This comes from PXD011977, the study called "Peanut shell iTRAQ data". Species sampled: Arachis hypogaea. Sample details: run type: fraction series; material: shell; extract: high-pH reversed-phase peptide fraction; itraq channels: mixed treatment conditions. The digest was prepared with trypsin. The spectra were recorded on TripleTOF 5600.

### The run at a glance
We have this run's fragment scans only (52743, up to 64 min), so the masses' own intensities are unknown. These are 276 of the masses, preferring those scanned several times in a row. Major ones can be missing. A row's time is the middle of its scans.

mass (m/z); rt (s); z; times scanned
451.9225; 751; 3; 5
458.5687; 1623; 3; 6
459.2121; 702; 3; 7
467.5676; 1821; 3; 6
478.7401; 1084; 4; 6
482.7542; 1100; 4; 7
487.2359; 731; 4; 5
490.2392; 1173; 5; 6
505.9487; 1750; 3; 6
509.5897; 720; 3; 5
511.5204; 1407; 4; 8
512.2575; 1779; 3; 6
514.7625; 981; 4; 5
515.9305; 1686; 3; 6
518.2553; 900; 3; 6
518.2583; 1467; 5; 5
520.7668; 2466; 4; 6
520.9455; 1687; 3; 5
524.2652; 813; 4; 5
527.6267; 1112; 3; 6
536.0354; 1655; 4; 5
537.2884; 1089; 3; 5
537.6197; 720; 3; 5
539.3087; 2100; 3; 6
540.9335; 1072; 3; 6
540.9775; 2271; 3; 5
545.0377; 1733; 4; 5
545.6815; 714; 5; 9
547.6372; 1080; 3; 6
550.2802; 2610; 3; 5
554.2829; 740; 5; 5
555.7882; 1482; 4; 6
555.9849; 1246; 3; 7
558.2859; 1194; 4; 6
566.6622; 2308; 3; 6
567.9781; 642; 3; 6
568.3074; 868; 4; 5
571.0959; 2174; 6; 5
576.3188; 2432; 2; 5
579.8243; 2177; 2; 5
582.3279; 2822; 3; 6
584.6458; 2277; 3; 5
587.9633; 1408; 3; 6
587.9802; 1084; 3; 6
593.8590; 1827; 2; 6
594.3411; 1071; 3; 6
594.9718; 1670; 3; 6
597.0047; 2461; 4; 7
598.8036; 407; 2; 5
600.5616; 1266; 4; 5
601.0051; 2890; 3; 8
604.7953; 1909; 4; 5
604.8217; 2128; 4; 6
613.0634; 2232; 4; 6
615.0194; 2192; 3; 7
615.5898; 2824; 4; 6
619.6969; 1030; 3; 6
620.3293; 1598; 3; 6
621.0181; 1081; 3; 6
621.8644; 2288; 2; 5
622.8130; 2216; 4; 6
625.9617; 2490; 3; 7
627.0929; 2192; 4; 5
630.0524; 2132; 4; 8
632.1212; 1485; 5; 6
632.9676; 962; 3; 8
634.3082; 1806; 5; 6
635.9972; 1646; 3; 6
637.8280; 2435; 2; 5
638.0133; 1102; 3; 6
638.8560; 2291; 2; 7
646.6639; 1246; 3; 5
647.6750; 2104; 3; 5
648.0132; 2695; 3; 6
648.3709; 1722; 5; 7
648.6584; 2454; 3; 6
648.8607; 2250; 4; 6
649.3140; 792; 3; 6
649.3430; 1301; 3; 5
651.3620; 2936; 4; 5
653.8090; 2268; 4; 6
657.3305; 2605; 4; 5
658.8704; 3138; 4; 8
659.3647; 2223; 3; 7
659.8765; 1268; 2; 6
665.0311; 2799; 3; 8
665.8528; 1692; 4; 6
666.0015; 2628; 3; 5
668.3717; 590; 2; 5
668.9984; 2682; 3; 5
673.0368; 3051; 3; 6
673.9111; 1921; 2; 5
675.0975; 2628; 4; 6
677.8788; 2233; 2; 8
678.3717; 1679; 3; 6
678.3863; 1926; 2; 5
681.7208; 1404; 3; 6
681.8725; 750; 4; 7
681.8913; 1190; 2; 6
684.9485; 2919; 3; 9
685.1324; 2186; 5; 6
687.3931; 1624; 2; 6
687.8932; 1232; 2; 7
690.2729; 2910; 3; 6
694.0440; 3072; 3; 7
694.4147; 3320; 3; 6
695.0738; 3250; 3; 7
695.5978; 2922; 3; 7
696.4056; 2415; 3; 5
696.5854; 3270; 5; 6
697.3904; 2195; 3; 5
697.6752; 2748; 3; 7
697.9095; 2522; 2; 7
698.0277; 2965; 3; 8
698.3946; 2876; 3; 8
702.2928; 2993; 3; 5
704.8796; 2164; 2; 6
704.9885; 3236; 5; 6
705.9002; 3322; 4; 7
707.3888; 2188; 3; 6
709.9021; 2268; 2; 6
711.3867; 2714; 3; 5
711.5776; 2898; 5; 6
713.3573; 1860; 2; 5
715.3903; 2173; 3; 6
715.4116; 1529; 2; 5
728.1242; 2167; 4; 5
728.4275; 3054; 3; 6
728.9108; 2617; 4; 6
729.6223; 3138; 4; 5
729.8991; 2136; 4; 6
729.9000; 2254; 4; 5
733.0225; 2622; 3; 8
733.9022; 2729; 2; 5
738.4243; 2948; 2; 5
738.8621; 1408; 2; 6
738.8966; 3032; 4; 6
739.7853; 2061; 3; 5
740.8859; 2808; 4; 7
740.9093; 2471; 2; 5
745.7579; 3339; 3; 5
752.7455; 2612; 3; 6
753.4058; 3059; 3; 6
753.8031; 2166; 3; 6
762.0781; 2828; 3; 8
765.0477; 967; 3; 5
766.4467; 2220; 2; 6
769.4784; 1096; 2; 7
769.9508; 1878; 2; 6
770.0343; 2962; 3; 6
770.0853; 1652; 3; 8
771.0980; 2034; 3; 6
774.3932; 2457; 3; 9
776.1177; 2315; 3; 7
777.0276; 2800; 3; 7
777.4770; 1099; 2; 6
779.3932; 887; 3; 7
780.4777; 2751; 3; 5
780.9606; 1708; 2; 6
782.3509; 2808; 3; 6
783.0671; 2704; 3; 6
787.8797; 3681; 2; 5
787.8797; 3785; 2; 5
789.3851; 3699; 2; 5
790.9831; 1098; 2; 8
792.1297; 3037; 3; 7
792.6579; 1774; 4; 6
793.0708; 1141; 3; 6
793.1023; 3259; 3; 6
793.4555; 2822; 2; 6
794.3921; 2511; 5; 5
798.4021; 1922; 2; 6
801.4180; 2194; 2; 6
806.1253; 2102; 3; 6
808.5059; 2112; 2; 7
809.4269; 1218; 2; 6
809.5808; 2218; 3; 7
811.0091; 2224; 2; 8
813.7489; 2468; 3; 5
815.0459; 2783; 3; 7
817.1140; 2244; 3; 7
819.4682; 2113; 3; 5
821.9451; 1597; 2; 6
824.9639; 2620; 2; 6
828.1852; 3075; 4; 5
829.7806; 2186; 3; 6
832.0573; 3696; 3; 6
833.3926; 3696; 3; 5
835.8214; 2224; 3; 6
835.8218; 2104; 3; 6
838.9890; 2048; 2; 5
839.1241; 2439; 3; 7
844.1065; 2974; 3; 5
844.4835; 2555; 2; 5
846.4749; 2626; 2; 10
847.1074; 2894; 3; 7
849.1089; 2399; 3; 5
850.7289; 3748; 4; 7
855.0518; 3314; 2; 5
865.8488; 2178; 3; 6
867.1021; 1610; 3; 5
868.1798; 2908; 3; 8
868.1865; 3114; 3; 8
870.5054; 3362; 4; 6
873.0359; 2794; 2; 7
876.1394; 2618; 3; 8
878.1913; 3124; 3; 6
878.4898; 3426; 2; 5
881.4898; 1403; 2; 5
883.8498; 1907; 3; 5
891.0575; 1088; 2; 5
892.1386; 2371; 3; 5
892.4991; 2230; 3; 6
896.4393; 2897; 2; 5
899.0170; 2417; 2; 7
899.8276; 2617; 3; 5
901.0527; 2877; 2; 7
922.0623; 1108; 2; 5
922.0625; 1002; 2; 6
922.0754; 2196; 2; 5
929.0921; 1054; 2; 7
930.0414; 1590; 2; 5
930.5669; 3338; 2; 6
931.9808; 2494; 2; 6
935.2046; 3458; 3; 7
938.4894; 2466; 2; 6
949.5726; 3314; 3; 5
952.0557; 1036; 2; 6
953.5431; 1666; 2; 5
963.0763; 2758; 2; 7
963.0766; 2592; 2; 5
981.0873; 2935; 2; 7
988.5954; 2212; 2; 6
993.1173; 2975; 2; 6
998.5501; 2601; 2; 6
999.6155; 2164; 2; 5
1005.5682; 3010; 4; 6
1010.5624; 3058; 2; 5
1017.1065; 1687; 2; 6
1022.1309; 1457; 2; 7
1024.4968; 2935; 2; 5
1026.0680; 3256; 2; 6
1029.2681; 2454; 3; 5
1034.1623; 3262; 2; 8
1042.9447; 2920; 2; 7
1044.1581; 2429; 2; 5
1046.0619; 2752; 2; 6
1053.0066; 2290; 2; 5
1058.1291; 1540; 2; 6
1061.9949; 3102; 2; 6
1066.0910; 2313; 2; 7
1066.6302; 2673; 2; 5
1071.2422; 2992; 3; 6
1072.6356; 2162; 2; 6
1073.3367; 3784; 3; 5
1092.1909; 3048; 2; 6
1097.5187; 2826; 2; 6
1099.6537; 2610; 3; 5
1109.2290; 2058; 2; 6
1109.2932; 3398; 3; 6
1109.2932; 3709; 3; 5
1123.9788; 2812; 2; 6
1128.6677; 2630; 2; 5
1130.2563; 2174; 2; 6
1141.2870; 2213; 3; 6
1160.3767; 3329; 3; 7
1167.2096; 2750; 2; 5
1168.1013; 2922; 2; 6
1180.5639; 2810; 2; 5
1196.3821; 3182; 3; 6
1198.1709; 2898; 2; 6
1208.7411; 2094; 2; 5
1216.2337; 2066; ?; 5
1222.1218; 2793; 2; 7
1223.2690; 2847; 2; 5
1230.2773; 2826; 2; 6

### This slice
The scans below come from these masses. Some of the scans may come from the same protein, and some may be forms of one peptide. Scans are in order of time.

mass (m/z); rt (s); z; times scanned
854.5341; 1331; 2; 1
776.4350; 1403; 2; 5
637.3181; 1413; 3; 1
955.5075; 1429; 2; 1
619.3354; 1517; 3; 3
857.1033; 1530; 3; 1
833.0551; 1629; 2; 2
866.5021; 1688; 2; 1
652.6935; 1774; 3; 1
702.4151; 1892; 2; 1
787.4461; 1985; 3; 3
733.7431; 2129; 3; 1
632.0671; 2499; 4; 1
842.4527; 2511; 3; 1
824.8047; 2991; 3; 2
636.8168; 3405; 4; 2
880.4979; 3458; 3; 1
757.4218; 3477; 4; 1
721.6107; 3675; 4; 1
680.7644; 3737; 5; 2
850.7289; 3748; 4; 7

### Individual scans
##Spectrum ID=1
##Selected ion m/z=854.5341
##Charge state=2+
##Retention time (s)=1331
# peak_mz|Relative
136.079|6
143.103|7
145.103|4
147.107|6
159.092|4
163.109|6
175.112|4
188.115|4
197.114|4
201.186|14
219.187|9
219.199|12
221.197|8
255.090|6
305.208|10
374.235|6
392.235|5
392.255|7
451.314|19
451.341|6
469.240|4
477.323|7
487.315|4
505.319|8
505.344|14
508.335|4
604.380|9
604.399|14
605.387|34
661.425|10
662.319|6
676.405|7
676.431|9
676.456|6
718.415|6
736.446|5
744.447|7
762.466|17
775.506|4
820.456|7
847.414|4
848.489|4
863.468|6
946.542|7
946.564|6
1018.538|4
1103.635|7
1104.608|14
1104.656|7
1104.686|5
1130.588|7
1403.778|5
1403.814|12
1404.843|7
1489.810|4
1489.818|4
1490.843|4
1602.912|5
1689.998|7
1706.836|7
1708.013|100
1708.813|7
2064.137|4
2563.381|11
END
Candidates, best first:
* [+304.2054]-SLVGTPLMPGK[+304.2054] - confident, 99%
Peak identities:
451.314  y1
508.335  y2
605.387  y3
736.446  y4
946.564  y6
1104.656  y8
392.235  b1
505.319  b2
604.399  b3
661.425  b4
762.466  b5
1103.635  b8
718.415  y4-H2O
487.315  b2-H2O
744.447  b5-H2O
477.323  a2
1708.013  parent
305.208  tag ion

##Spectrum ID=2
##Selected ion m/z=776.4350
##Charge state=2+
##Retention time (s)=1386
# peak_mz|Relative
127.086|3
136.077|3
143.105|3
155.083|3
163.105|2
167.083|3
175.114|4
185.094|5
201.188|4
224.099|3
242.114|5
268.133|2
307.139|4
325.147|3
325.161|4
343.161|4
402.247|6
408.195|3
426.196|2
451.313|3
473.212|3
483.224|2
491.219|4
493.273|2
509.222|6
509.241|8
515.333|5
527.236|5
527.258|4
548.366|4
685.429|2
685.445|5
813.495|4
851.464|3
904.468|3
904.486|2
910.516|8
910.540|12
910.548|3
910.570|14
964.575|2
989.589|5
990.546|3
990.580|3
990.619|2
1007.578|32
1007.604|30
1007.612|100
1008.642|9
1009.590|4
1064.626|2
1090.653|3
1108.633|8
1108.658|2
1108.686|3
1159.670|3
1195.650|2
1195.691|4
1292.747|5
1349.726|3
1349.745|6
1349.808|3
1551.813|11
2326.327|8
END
Candidates, best first:
* TTGPSTPPQGLLGLGR - confident, 99%
Peak identities:
402.247  y4
515.333  y5
685.429  y7
813.495  y8
910.548  y9
1007.604  y10
1108.658  y11
1195.691  y12
1292.747  y13
1349.745  y14
990.580  y10-NH3
1090.653  y11-H2O
185.094  b2-H2O
242.114  b3-H2O
426.196  b5-H2O
527.236  b6-H2O
343.161  internal TGPS

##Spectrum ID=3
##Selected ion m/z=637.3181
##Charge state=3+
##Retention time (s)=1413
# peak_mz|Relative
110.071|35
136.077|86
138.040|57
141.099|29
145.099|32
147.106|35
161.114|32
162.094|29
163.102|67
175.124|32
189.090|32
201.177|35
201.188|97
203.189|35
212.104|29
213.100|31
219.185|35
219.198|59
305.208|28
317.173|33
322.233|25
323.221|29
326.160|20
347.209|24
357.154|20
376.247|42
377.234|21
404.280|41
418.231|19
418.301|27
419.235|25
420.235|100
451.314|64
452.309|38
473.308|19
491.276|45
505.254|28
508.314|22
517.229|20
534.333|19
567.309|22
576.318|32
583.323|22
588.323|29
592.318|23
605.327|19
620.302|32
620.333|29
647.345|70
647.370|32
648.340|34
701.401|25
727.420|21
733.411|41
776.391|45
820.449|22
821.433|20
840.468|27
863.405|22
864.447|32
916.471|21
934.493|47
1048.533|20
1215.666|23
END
Candidates, best first:
* [+304.2054]-DAELSGGLSEAASAATR - confident, 99%
Peak identities:
347.209  y3
576.318  y6
647.345  y7
776.391  y8
863.405  y9
420.235  b1
491.276  b2
620.333  b3
733.411  b4
820.449  b5
934.493  b7
916.471  b7-H2O
592.318  a3

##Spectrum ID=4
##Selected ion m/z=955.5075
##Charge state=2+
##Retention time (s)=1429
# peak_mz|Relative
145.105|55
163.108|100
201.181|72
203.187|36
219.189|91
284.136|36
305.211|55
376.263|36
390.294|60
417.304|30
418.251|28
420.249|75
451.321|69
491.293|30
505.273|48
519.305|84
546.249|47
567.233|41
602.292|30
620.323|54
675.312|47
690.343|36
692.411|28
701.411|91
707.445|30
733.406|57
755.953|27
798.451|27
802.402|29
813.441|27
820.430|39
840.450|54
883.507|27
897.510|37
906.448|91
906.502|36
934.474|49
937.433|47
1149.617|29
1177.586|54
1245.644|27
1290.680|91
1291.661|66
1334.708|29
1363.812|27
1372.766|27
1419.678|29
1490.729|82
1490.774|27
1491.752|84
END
The same neutral mass as scan 3, in a different charge state and at about the same time. The peaks in common include that scan's b3, b4 and b7.
Candidates, best first:
* [+304.2054]-DAELSGGLSEAASAATR - probable, 90%
Peak identities:
505.273  y5
1177.586  y13
1290.680  y14
1490.729  y16
620.323  b3
733.406  b4
820.430  b5
934.474  b7
1245.644  b10-H2O
305.211  tag ion

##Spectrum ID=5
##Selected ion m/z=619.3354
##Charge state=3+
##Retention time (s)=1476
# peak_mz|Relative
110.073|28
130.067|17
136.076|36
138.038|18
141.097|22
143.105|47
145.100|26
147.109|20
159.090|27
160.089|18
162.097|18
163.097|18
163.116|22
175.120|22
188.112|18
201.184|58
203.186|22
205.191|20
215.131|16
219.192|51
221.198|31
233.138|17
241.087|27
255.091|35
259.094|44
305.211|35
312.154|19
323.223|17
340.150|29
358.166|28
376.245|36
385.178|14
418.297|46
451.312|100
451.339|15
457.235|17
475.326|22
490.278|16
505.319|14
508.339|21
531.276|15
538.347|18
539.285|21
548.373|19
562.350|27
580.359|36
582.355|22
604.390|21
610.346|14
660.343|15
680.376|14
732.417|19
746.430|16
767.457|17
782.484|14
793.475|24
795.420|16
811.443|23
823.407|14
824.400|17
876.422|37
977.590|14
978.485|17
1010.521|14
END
Candidates, best first:
* [+304.2054]-LDDNNWLNDK[+304.2054] isolated at M+1 - probable, 95%
Peak identities:
451.312  y1
680.376  y3
793.475  y4
490.278  y5^2
418.297  b1
876.422  b5
505.319  a2
159.090  imm(W)
305.211  tag ion

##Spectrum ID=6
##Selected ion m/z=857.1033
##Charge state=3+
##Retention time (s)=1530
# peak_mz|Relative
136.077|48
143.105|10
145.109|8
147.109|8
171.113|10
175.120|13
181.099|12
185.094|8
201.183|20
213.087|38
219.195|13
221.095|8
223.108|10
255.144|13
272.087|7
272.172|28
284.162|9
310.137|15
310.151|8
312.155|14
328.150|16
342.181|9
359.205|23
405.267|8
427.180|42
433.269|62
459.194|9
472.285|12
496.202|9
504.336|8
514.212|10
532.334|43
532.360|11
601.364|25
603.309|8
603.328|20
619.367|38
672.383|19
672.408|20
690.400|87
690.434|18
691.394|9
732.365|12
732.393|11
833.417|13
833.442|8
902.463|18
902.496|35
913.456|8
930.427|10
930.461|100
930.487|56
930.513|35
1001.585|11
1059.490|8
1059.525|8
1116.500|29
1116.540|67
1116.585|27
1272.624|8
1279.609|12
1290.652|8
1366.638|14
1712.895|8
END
Candidates, best first:
* [+304.2054]-QVSAPDVDSSYGEPTEMLSPR - confident, 99%
Peak identities:
175.120  y1
272.172  y2
359.205  y3
472.285  y4
603.328  y5
732.365  y6
833.417  y7
930.461  y8
1059.525  y9
1116.540  y10
1279.609  y11
1366.638  y12
433.269  b1
532.334  b2
619.367  b3
690.400  b4
902.496  b6
1116.585  b8
1290.652  b10
255.144  y2-NH3
342.181  y3-NH3
913.456  y8-NH3
601.364  b3-H2O
672.408  b4-H2O
1272.624  b10-H2O
504.336  a2
185.094  internal SP
213.087  internal PD
310.137  internal EPT-H2O
312.155  internal PDV
328.150  internal EPT
427.180  internal PDVD
459.194  internal PTEM
514.212  internal PDVDS
136.077  imm(Y)

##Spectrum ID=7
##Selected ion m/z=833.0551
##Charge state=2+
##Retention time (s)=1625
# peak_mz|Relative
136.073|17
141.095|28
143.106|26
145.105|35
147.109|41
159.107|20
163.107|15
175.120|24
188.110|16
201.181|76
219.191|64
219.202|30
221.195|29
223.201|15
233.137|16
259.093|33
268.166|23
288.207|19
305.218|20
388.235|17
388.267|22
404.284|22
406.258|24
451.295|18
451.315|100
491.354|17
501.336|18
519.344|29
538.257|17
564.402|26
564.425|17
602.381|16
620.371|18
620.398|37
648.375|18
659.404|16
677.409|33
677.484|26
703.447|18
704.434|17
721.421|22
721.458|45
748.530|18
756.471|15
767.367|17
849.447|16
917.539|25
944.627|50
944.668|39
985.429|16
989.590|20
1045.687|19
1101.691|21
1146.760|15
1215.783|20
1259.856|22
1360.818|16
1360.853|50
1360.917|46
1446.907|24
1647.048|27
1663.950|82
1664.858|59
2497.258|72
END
Candidates, best first:
* [+304.2054]-TLTTPVALIK[+304.2054] - confident, 99%
Peak identities:
451.315  y1
564.402  y2
677.484  y3
748.530  y4
944.627  y6
1045.687  y7
1146.760  y8
406.258  b1
519.344  b2
620.398  b3
1101.691  b8
501.336  b2-H2O
602.381  b3-H2O
491.354  a2
268.166  internal PVA

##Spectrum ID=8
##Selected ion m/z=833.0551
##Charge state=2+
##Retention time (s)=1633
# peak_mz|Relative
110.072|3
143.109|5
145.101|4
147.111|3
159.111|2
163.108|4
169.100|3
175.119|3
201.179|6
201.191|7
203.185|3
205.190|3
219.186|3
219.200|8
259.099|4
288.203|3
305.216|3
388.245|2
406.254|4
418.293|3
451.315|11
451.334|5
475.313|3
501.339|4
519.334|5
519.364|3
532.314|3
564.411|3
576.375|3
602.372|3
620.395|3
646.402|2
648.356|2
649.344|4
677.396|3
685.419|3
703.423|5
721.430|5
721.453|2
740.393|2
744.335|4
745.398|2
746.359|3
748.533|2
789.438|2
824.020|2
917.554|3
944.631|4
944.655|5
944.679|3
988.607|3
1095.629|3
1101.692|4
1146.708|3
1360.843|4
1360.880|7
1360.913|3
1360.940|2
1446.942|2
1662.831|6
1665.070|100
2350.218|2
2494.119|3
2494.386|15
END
Same precursor as scan 7 and at about the same time. The peaks in common include scan 7's b1, b3, b8, y1, y2 and y4.
Candidates, best first:
* [+304.2054]-TLTTPVALIK[+304.2054] - confident, 99%
Peak identities:
451.315  y1
564.411  y2
748.533  y4
944.655  y6
406.254  b1
620.395  b3
721.430  b4
917.554  b6
988.607  b7
1101.692  b8
501.339  b2-H2O
602.372  b3-H2O
703.423  b4-H2O
305.216  tag ion

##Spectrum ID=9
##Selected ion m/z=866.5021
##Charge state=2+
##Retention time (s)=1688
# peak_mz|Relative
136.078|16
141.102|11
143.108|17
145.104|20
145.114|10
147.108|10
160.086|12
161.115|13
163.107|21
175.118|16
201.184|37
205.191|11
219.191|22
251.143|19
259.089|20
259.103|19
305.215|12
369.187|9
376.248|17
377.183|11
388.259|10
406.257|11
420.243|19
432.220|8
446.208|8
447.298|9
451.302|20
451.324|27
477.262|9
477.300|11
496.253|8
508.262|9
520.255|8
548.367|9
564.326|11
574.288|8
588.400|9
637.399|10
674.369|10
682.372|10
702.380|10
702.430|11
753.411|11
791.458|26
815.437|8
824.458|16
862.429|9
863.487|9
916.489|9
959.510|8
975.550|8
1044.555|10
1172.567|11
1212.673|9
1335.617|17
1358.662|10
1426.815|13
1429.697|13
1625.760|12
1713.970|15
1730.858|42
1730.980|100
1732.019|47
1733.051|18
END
Candidates, best first:
* [+304.2054]-DVYAAIIDDK[+304.2054] isolated at M+1 - likely, 70%
Peak identities:
451.324  y1
1212.673  y8
420.243  b1
682.372  b3
753.411  b4
824.458  b5
1730.980  parent
136.078  imm(Y)
305.215  tag ion

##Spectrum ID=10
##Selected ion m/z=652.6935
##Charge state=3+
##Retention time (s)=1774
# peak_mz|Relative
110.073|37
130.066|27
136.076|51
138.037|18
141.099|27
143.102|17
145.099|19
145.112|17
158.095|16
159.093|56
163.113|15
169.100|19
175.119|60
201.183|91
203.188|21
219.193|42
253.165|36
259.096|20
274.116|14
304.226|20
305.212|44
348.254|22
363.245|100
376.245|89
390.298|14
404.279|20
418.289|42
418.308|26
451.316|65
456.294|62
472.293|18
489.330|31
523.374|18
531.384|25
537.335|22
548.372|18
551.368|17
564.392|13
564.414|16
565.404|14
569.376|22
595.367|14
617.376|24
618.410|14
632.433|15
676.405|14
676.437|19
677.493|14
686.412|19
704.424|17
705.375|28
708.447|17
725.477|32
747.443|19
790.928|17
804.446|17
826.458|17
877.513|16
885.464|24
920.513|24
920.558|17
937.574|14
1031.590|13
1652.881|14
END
Candidates, best first:
* [+304.2054]-ALQSWEPDLRPALR - confident, 99%
Peak identities:
175.119  y1
456.294  y4
725.477  y6
363.245  y6^2
937.574  y8
790.928  y13^2
376.245  b1
489.330  b2
704.424  b4
158.095  y1-NH3
595.367  y5-NH3
708.447  y6-NH3
920.513  y8-NH3
686.412  b4-H2O
348.254  a1
159.093  imm(W)
305.212  tag ion

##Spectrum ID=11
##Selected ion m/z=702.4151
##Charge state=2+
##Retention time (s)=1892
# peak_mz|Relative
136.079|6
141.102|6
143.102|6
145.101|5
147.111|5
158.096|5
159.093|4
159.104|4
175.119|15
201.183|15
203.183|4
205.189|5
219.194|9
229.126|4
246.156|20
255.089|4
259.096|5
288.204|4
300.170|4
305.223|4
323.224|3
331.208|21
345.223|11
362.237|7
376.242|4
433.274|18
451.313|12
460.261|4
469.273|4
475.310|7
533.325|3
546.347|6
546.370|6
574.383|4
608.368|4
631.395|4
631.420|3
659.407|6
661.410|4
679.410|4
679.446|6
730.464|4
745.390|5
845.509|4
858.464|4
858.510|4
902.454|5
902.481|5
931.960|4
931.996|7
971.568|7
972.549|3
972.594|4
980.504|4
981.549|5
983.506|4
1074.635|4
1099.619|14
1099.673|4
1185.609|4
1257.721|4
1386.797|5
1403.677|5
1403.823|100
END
Candidates, best first:
* [+304.2054]-QILWIDGVR - likely, 70%
Peak identities:
175.119  y1
331.208  y3
745.390  y6
971.568  y8
433.274  b1
546.347  b2
845.509  b4
1403.823  parent
159.093  imm(W)

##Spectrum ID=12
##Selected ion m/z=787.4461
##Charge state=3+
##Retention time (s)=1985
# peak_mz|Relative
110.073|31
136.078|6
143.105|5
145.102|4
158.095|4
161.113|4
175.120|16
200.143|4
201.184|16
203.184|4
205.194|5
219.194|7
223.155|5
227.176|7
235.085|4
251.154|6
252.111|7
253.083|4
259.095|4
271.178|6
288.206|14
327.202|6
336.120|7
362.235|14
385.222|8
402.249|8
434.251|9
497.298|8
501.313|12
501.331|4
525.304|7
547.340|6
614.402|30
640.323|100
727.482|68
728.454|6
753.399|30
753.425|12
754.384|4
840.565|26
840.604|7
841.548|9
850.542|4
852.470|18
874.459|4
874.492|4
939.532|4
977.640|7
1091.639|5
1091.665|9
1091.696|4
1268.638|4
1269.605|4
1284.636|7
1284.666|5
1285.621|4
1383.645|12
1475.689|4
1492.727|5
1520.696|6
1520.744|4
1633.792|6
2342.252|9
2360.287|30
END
Candidates, best first:
* [+304.2054]-GYDIVSGGTDNHLLLVNLR - confident, 99%
Peak identities:
175.120  y1
288.206  y2
402.249  y3
501.313  y4
614.402  y5
727.482  y6
840.565  y7
977.640  y8
1091.665  y9
362.235  b1
525.304  b2
640.323  b3
753.399  b4
852.470  b5
1269.605  b10
1383.645  b11
1520.744  b12
1633.792  b13
158.095  y1-NH3
271.178  y2-NH3
385.222  y3-NH3
497.298  a2
1492.727  a12
2360.287  parent
227.176  internal LL
327.202  internal LVN
110.073  imm(H)
136.078  imm(Y)

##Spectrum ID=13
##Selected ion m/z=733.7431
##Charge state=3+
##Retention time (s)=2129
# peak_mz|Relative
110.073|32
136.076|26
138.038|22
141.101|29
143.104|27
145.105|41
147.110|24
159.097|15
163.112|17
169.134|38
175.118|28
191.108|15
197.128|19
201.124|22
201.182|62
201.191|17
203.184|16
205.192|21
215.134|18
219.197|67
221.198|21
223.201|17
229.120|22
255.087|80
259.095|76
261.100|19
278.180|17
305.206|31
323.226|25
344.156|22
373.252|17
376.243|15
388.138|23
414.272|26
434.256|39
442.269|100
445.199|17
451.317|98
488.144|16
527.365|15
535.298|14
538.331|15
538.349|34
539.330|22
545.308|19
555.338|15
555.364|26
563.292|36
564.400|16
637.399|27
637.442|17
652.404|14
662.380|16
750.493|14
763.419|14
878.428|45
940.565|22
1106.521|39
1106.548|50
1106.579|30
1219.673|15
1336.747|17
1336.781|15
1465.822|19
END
Candidates, best first:
* [+304.2054]-EEVTDLDITEIVSK[+304.2054] - probable, 95%
Peak identities:
451.317  y1
538.349  y2
750.493  y4
434.256  b1
563.292  b2
763.419  b4
878.428  b5
1106.548  b7
538.331  y7-H2O^2
652.404  y9-H2O^2
535.298  a2

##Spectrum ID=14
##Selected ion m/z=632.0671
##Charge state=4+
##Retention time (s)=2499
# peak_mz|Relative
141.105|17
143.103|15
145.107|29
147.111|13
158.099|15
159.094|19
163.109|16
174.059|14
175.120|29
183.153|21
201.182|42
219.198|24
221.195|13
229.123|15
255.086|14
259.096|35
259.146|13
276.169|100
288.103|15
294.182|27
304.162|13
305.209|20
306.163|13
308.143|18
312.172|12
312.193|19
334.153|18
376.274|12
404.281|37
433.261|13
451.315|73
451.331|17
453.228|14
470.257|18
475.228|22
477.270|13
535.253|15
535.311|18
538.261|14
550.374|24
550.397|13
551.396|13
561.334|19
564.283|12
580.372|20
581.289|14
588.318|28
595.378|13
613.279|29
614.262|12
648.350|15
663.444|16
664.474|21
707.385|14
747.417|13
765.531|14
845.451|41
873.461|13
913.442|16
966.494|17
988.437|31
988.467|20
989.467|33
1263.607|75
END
Candidates, best first:
* [+304.2054]-VMGDTTGPVVGSQFGSLLDNAR - probable, 90%
Peak identities:
175.120  y1
475.228  y4
588.318  y5
845.451  y8
404.281  b1
535.311  b2
966.494  b7

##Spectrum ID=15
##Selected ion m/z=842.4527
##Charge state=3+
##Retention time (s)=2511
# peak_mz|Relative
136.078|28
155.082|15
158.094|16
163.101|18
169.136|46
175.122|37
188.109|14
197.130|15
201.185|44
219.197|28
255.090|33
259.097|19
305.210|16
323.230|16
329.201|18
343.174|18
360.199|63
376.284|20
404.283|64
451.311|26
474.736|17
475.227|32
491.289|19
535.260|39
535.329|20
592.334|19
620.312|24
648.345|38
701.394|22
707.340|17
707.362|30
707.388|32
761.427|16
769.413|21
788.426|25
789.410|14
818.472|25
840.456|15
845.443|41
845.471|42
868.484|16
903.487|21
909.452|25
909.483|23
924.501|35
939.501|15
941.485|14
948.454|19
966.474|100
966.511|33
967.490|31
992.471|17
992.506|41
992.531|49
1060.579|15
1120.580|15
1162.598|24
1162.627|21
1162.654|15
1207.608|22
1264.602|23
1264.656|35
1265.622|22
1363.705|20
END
The same neutral mass as scan 14, in a different charge state and at about the same time. Recurring here: scan 14's b1, b7, y1, y4 and y8.
Candidates, best first:
* [+304.2054]-VMGDTTGPVVGSQFGSLLDNAR - confident, 99%
Peak identities:
175.122  y1
360.199  y3
475.227  y4
701.394  y6
788.426  y7
845.443  y8
992.506  y9
1120.580  y10
1207.608  y11
1363.705  y13
967.490  y19^2
404.283  b1
535.329  b2
592.334  b3
707.362  b4
909.452  b6
966.474  b7
1162.598  b9
158.094  y1-NH3
343.174  y3-NH3
376.284  a1

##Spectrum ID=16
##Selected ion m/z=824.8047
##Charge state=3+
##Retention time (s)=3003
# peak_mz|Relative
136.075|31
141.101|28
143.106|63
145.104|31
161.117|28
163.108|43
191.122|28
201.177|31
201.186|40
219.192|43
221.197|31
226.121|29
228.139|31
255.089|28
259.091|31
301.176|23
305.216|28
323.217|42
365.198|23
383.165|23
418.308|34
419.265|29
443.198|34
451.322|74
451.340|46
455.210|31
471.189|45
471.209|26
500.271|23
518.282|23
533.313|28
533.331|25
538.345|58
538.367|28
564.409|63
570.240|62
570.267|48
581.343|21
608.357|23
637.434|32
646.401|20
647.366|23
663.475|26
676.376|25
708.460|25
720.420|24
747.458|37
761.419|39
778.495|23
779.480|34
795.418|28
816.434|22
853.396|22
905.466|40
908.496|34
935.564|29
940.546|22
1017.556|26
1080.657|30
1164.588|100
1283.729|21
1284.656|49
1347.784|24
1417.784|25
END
Candidates, best first:
* [+304.2054]-IDLTSNSEISAINFVLK[+304.2054] - probable, 90%
Peak identities:
451.322  y1
564.409  y2
663.475  y3
533.331  b2
646.401  b3
747.458  b4
1164.588  b8
1017.556  b7-H2O
1417.784  b11-H2O
305.216  tag ion

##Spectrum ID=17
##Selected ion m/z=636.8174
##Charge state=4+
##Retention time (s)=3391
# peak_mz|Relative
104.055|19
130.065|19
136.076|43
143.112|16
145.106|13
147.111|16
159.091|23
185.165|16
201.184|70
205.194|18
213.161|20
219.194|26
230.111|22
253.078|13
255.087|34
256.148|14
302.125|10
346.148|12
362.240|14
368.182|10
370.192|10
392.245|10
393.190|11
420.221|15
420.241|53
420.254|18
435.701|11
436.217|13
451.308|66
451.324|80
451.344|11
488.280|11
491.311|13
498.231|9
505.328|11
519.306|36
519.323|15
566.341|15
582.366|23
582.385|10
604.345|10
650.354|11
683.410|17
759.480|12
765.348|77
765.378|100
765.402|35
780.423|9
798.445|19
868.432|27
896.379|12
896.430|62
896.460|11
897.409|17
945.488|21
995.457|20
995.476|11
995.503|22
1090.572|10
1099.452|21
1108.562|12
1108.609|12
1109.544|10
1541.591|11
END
Candidates, best first:
* [+304.2054]-DVMDMVLVTQYFDTMK[+304.2054] - confident, 99%
Peak identities:
451.324  y1
582.366  y2
683.410  y3
798.445  y4
945.488  y5
420.241  b1
519.306  b2
650.354  b3
765.378  b4
896.430  b5
995.476  b6
1108.562  b7
780.423  y4-H2O
1090.572  b7-H2O
392.245  a1
491.311  a2
104.055  imm(M)
136.076  imm(Y)

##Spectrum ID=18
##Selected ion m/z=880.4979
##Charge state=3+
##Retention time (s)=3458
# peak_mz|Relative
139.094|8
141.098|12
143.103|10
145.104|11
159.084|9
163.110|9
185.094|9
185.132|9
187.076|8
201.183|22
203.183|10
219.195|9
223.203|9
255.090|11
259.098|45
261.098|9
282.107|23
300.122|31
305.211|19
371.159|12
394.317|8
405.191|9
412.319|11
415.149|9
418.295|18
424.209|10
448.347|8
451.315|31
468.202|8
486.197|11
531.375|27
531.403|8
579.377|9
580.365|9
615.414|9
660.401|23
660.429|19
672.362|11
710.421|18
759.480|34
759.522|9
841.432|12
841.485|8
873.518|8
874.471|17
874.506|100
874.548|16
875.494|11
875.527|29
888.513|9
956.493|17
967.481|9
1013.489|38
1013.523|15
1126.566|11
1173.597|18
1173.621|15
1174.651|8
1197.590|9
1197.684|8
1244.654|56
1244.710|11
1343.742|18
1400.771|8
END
Candidates, best first:
* [+304.2054]-LLEVDPSDAVVAIGDMMQK[+304.2054] - confident, 99%
Peak identities:
451.315  y1
579.377  y2
710.421  y3
956.493  y5
1013.523  y6
418.295  b1
531.375  b2
660.429  b3
759.480  b4
874.506  b5
1173.621  b8
1244.654  b9
1343.742  b10
874.471  parent-H2O^3
305.211  tag ion

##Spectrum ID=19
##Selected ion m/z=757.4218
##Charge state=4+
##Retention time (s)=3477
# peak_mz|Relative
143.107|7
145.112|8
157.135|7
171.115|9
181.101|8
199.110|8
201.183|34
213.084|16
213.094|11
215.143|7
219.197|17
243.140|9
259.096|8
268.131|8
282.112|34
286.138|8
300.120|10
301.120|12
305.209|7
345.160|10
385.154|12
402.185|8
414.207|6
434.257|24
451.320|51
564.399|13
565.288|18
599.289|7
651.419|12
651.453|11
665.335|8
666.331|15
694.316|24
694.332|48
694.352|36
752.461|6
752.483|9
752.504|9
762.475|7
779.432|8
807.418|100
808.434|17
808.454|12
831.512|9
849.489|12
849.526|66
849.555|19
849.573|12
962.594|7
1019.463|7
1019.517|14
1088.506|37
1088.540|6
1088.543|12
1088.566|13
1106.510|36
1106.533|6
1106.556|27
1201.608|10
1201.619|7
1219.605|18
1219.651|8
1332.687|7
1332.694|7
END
Candidates, best first:
* [+304.2054]-EMELPDSILALEGNFTLPTSLK[+304.2054] - confident, 99%
Peak identities:
451.320  y1
564.399  y2
651.419  y3
752.483  y4
849.526  y5
962.594  y6
434.257  b1
565.288  b2
694.332  b3
807.418  b4
1019.517  b6
1106.533  b7
1219.605  b8
1332.694  b9
831.512  y5-H2O
1088.540  b7-H2O
1201.608  b8-H2O
666.331  a3
213.084  internal PD
286.138  internal PTS
305.209  tag ion

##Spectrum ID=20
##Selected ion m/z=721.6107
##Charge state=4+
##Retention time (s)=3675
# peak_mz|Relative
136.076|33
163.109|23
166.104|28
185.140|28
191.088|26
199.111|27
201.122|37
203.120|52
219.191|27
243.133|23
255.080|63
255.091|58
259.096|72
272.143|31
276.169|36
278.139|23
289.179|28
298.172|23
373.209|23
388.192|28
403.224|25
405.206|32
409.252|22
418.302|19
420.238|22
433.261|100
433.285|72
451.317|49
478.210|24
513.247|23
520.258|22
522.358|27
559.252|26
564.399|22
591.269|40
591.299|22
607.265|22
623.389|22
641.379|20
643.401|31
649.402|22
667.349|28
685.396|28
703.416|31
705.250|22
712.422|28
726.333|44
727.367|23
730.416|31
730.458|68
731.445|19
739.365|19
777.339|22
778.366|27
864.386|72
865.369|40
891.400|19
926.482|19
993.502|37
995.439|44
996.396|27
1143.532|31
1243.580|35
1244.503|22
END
Candidates, best first:
* [+304.2054]-QPLSPPTLSDDLATFMSWADETR isolated at M+1 - probable, 90%
Peak identities:
276.169  y2
405.206  y3
591.269  y5
777.339  y6
864.386  y7
995.439  y8
433.261  b1
643.401  b3
712.422  b4-H2O

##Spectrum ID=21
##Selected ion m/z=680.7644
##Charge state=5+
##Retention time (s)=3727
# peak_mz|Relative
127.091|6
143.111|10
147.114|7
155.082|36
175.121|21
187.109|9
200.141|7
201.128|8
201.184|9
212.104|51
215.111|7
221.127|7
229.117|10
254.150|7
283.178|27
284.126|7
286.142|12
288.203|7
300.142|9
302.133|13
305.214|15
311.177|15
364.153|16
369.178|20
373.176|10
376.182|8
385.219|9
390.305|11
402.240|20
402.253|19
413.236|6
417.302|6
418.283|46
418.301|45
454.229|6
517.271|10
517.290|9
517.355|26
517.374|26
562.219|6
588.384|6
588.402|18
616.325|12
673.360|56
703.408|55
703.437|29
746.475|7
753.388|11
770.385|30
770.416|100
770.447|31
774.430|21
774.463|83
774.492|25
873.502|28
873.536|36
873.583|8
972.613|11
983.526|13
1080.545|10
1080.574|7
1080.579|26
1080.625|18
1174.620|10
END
Candidates, best first:
* [+304.2054]-IVADAVVSDVADTTFDLVALPGGVPGVDNLR - confident, 99%
Peak identities:
175.121  y1
288.203  y2
402.240  y3
517.271  y4
673.360  y6
770.416  y7
983.526  y10
1080.579  y11
418.301  b1
517.374  b2
588.402  b3
703.437  b4
774.463  b5
873.536  b6
972.613  b7
385.219  y3-NH3
753.388  y7-NH3
390.305  a1
746.475  a5
155.082  internal PG
187.109  internal VS
212.104  internal PGG
229.117  internal DL
254.150  internal GVP
284.126  internal VSD-H2O
302.133  internal VSD
364.153  internal TFD
369.178  internal PGVD
305.214  tag ion

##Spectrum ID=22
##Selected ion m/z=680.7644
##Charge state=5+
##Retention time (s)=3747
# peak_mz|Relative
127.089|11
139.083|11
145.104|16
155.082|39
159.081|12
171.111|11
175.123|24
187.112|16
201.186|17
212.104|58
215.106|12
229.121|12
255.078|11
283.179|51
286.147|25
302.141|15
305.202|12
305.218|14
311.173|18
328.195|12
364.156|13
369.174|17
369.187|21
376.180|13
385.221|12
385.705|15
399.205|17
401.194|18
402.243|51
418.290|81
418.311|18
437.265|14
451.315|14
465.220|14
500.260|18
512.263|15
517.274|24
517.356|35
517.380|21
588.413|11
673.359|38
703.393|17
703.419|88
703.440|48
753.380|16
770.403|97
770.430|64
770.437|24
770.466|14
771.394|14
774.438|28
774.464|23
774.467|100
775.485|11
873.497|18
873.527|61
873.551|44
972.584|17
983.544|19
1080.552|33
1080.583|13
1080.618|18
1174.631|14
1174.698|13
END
Same precursor as scan 21 and at about the same time. Shared peaks include scan 21's b5, b6, y3, y4, y6, y7, y10 and y11.
Candidates, best first:
* [+304.2054]-IVADAVVSDVADTTFDLVALPGGVPGVDNLR - probable, 90%
Peak identities:
402.243  y3
517.274  y4
673.359  y6
770.403  y7
385.705  y7^2
983.544  y10
1080.583  y11
418.290  b1
517.356  b2
588.413  b3
703.419  b4
774.467  b5
873.527  b6
972.584  b7
1174.631  b9
385.221  y3-NH3
753.380  y7-NH3
155.082  internal PG
171.111  internal VA
369.174  internal PGVD

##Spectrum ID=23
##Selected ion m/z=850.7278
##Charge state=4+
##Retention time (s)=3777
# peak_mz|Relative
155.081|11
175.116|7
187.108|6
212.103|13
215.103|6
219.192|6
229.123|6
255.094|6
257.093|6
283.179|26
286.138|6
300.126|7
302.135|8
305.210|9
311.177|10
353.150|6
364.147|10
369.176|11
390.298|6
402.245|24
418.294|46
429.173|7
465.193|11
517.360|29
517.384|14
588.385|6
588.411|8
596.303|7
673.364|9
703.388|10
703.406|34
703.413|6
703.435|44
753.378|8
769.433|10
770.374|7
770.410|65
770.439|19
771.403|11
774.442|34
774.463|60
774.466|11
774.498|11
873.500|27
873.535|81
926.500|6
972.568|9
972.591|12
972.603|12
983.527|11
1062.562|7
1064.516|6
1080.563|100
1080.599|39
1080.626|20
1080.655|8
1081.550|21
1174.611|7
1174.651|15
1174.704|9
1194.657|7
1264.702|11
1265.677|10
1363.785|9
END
Same neutral mass as scan 21, in a different charge state. The peaks in common include scan 21's b6, b7, y1, y3, y6, y7, y10 and y11.
Candidates, best first:
* [+304.2054]-IVADAVVSDVADTTFDLVALPGGVPGVDNLR - confident, 99%
Peak identities:
175.116  y1
402.245  y3
673.364  y6
770.410  y7
926.500  y9
983.527  y10
1080.563  y11
1264.702  y13
1363.785  y14
418.294  b1
517.360  b2
588.411  b3
703.435  b4
774.466  b5
873.535  b6
972.603  b7
1174.651  b9
753.378  y7-NH3
1062.562  y11-H2O
390.298  a1
155.081  internal PG
187.108  internal VS
212.103  internal PGG
215.103  internal DV
286.138  internal VAD
302.135  internal VSD
364.147  internal TFD
369.176  internal PGVD
596.303  internal PGVDNL
305.210  tag ion

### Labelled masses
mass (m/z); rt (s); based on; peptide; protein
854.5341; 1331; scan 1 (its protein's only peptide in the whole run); [+304.2054]-SLVGTPLMPGK[+304.2054]; glucan endo-1,3-beta-D-glucosidase (A0A445CFT6) (rests on one peptide)
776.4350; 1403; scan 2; TTGPSTPPQGLLGLGR; Peptidase A1 domain-containing protein (A0A444XAD6)
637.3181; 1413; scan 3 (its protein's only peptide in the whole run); [+304.2054]-DAELSGGLSEAASAATR; E3 ubiquitin-protein ligase listerin (A0A445C7D8) (rests on one peptide)
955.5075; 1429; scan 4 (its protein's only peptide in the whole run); [+304.2054]-DAELSGGLSEAASAATR; E3 ubiquitin-protein ligase listerin (A0A445C7D8) (rests on one peptide)
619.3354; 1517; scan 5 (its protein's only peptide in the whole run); [+304.2054]-LDDNNWLNDK[+304.2054] isolated at M+1; alpha-amylase (A0A444ZUQ8) (rests on one peptide)
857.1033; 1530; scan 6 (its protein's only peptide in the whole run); [+304.2054]-QVSAPDVDSSYGEPTEMLSPR; Sucrose-phosphate synthase (A0A445EMT6) (rests on one peptide)
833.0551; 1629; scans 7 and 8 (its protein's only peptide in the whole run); [+304.2054]-TLTTPVALIK[+304.2054]; Phosphoinositide phospholipase C (A0A445B7X5) (rests on one peptide)
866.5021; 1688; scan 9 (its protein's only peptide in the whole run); [+304.2054]-DVYAAIIDDK[+304.2054] isolated at M+1 (uncertain); alpha-amylase (A0A444ZUQ8), if the peptide is right (rests on one peptide)
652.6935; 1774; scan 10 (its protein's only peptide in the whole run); [+304.2054]-ALQSWEPDLRPALR; V-type proton ATPase subunit S1/VOA1 transmembrane domain-containing protein (A0A445A7D3) (rests on one peptide)
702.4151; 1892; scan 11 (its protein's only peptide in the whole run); [+304.2054]-QILWIDGVR (uncertain); RING-type E3 ubiquitin transferase (A0A445EL92), if the peptide is right (rests on one peptide)
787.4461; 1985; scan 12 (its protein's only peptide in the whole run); [+304.2054]-GYDIVSGGTDNHLLLVNLR; Serine hydroxymethyltransferase (A0A444Y9V9) (rests on one peptide)
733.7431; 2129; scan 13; [+304.2054]-EEVTDLDITEIVSK[+304.2054]; Clp R domain-containing protein (A0A445B4V8)
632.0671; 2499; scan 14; [+304.2054]-VMGDTTGPVVGSQFGSLLDNAR; Clp R domain-containing protein (A0A445B4V8)
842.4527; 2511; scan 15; [+304.2054]-VMGDTTGPVVGSQFGSLLDNAR; Clp R domain-containing protein (A0A445B4V8)
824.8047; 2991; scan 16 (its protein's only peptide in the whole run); [+304.2054]-IDLTSNSEISAINFVLK[+304.2054]; alpha-amylase (A0A444ZUQ8) (rests on one peptide)
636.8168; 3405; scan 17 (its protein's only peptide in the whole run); [+304.2054]-DVMDMVLVTQYFDTMK[+304.2054]; a variant or close relative of Band 7 domain-containing protein (A0A445DBZ0) (rests on one peptide)
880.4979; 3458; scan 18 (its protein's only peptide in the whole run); [+304.2054]-LLEVDPSDAVVAIGDMMQK[+304.2054]; Acyl-[acyl-carrier-protein] desaturase (A0A444YTU6) (rests on one peptide)
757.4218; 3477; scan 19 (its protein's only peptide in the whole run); [+304.2054]-EMELPDSILALEGNFTLPTSLK[+304.2054]; BRO1 domain-containing protein (A0A445BEV0) (rests on one peptide)
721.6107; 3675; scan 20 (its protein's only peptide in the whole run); [+304.2054]-QPLSPPTLSDDLATFMSWADETR isolated at M+1; Pyruvate, phosphate dikinase (A0A445AX60) (rests on one peptide)
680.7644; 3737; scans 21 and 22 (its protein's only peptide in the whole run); [+304.2054]-IVADAVVSDVADTTFDLVALPGGVPGVDNLR; DJ-1/PfpI domain-containing protein (A0A445CI93) (rests on one peptide)
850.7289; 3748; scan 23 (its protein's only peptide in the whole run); [+304.2054]-IVADAVVSDVADTTFDLVALPGGVPGVDNLR; DJ-1/PfpI domain-containing protein (A0A445CI93) (rests on one peptide)

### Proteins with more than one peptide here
- Scans 5 and 16: 2 peptides of alpha-amylase (Ahy_B03g062616, A0A444ZUQ8). These scans cover residues 185-201 and 387-396 of its 920 residues. Scan 9 may belong here too.
- Scans 13, 14 and 15: 2 peptides of Clp R domain-containing protein (Ahy_A10g048330, A0A445B4V8). These scans cover residues 161-182 and 620-633 of its 977 residues.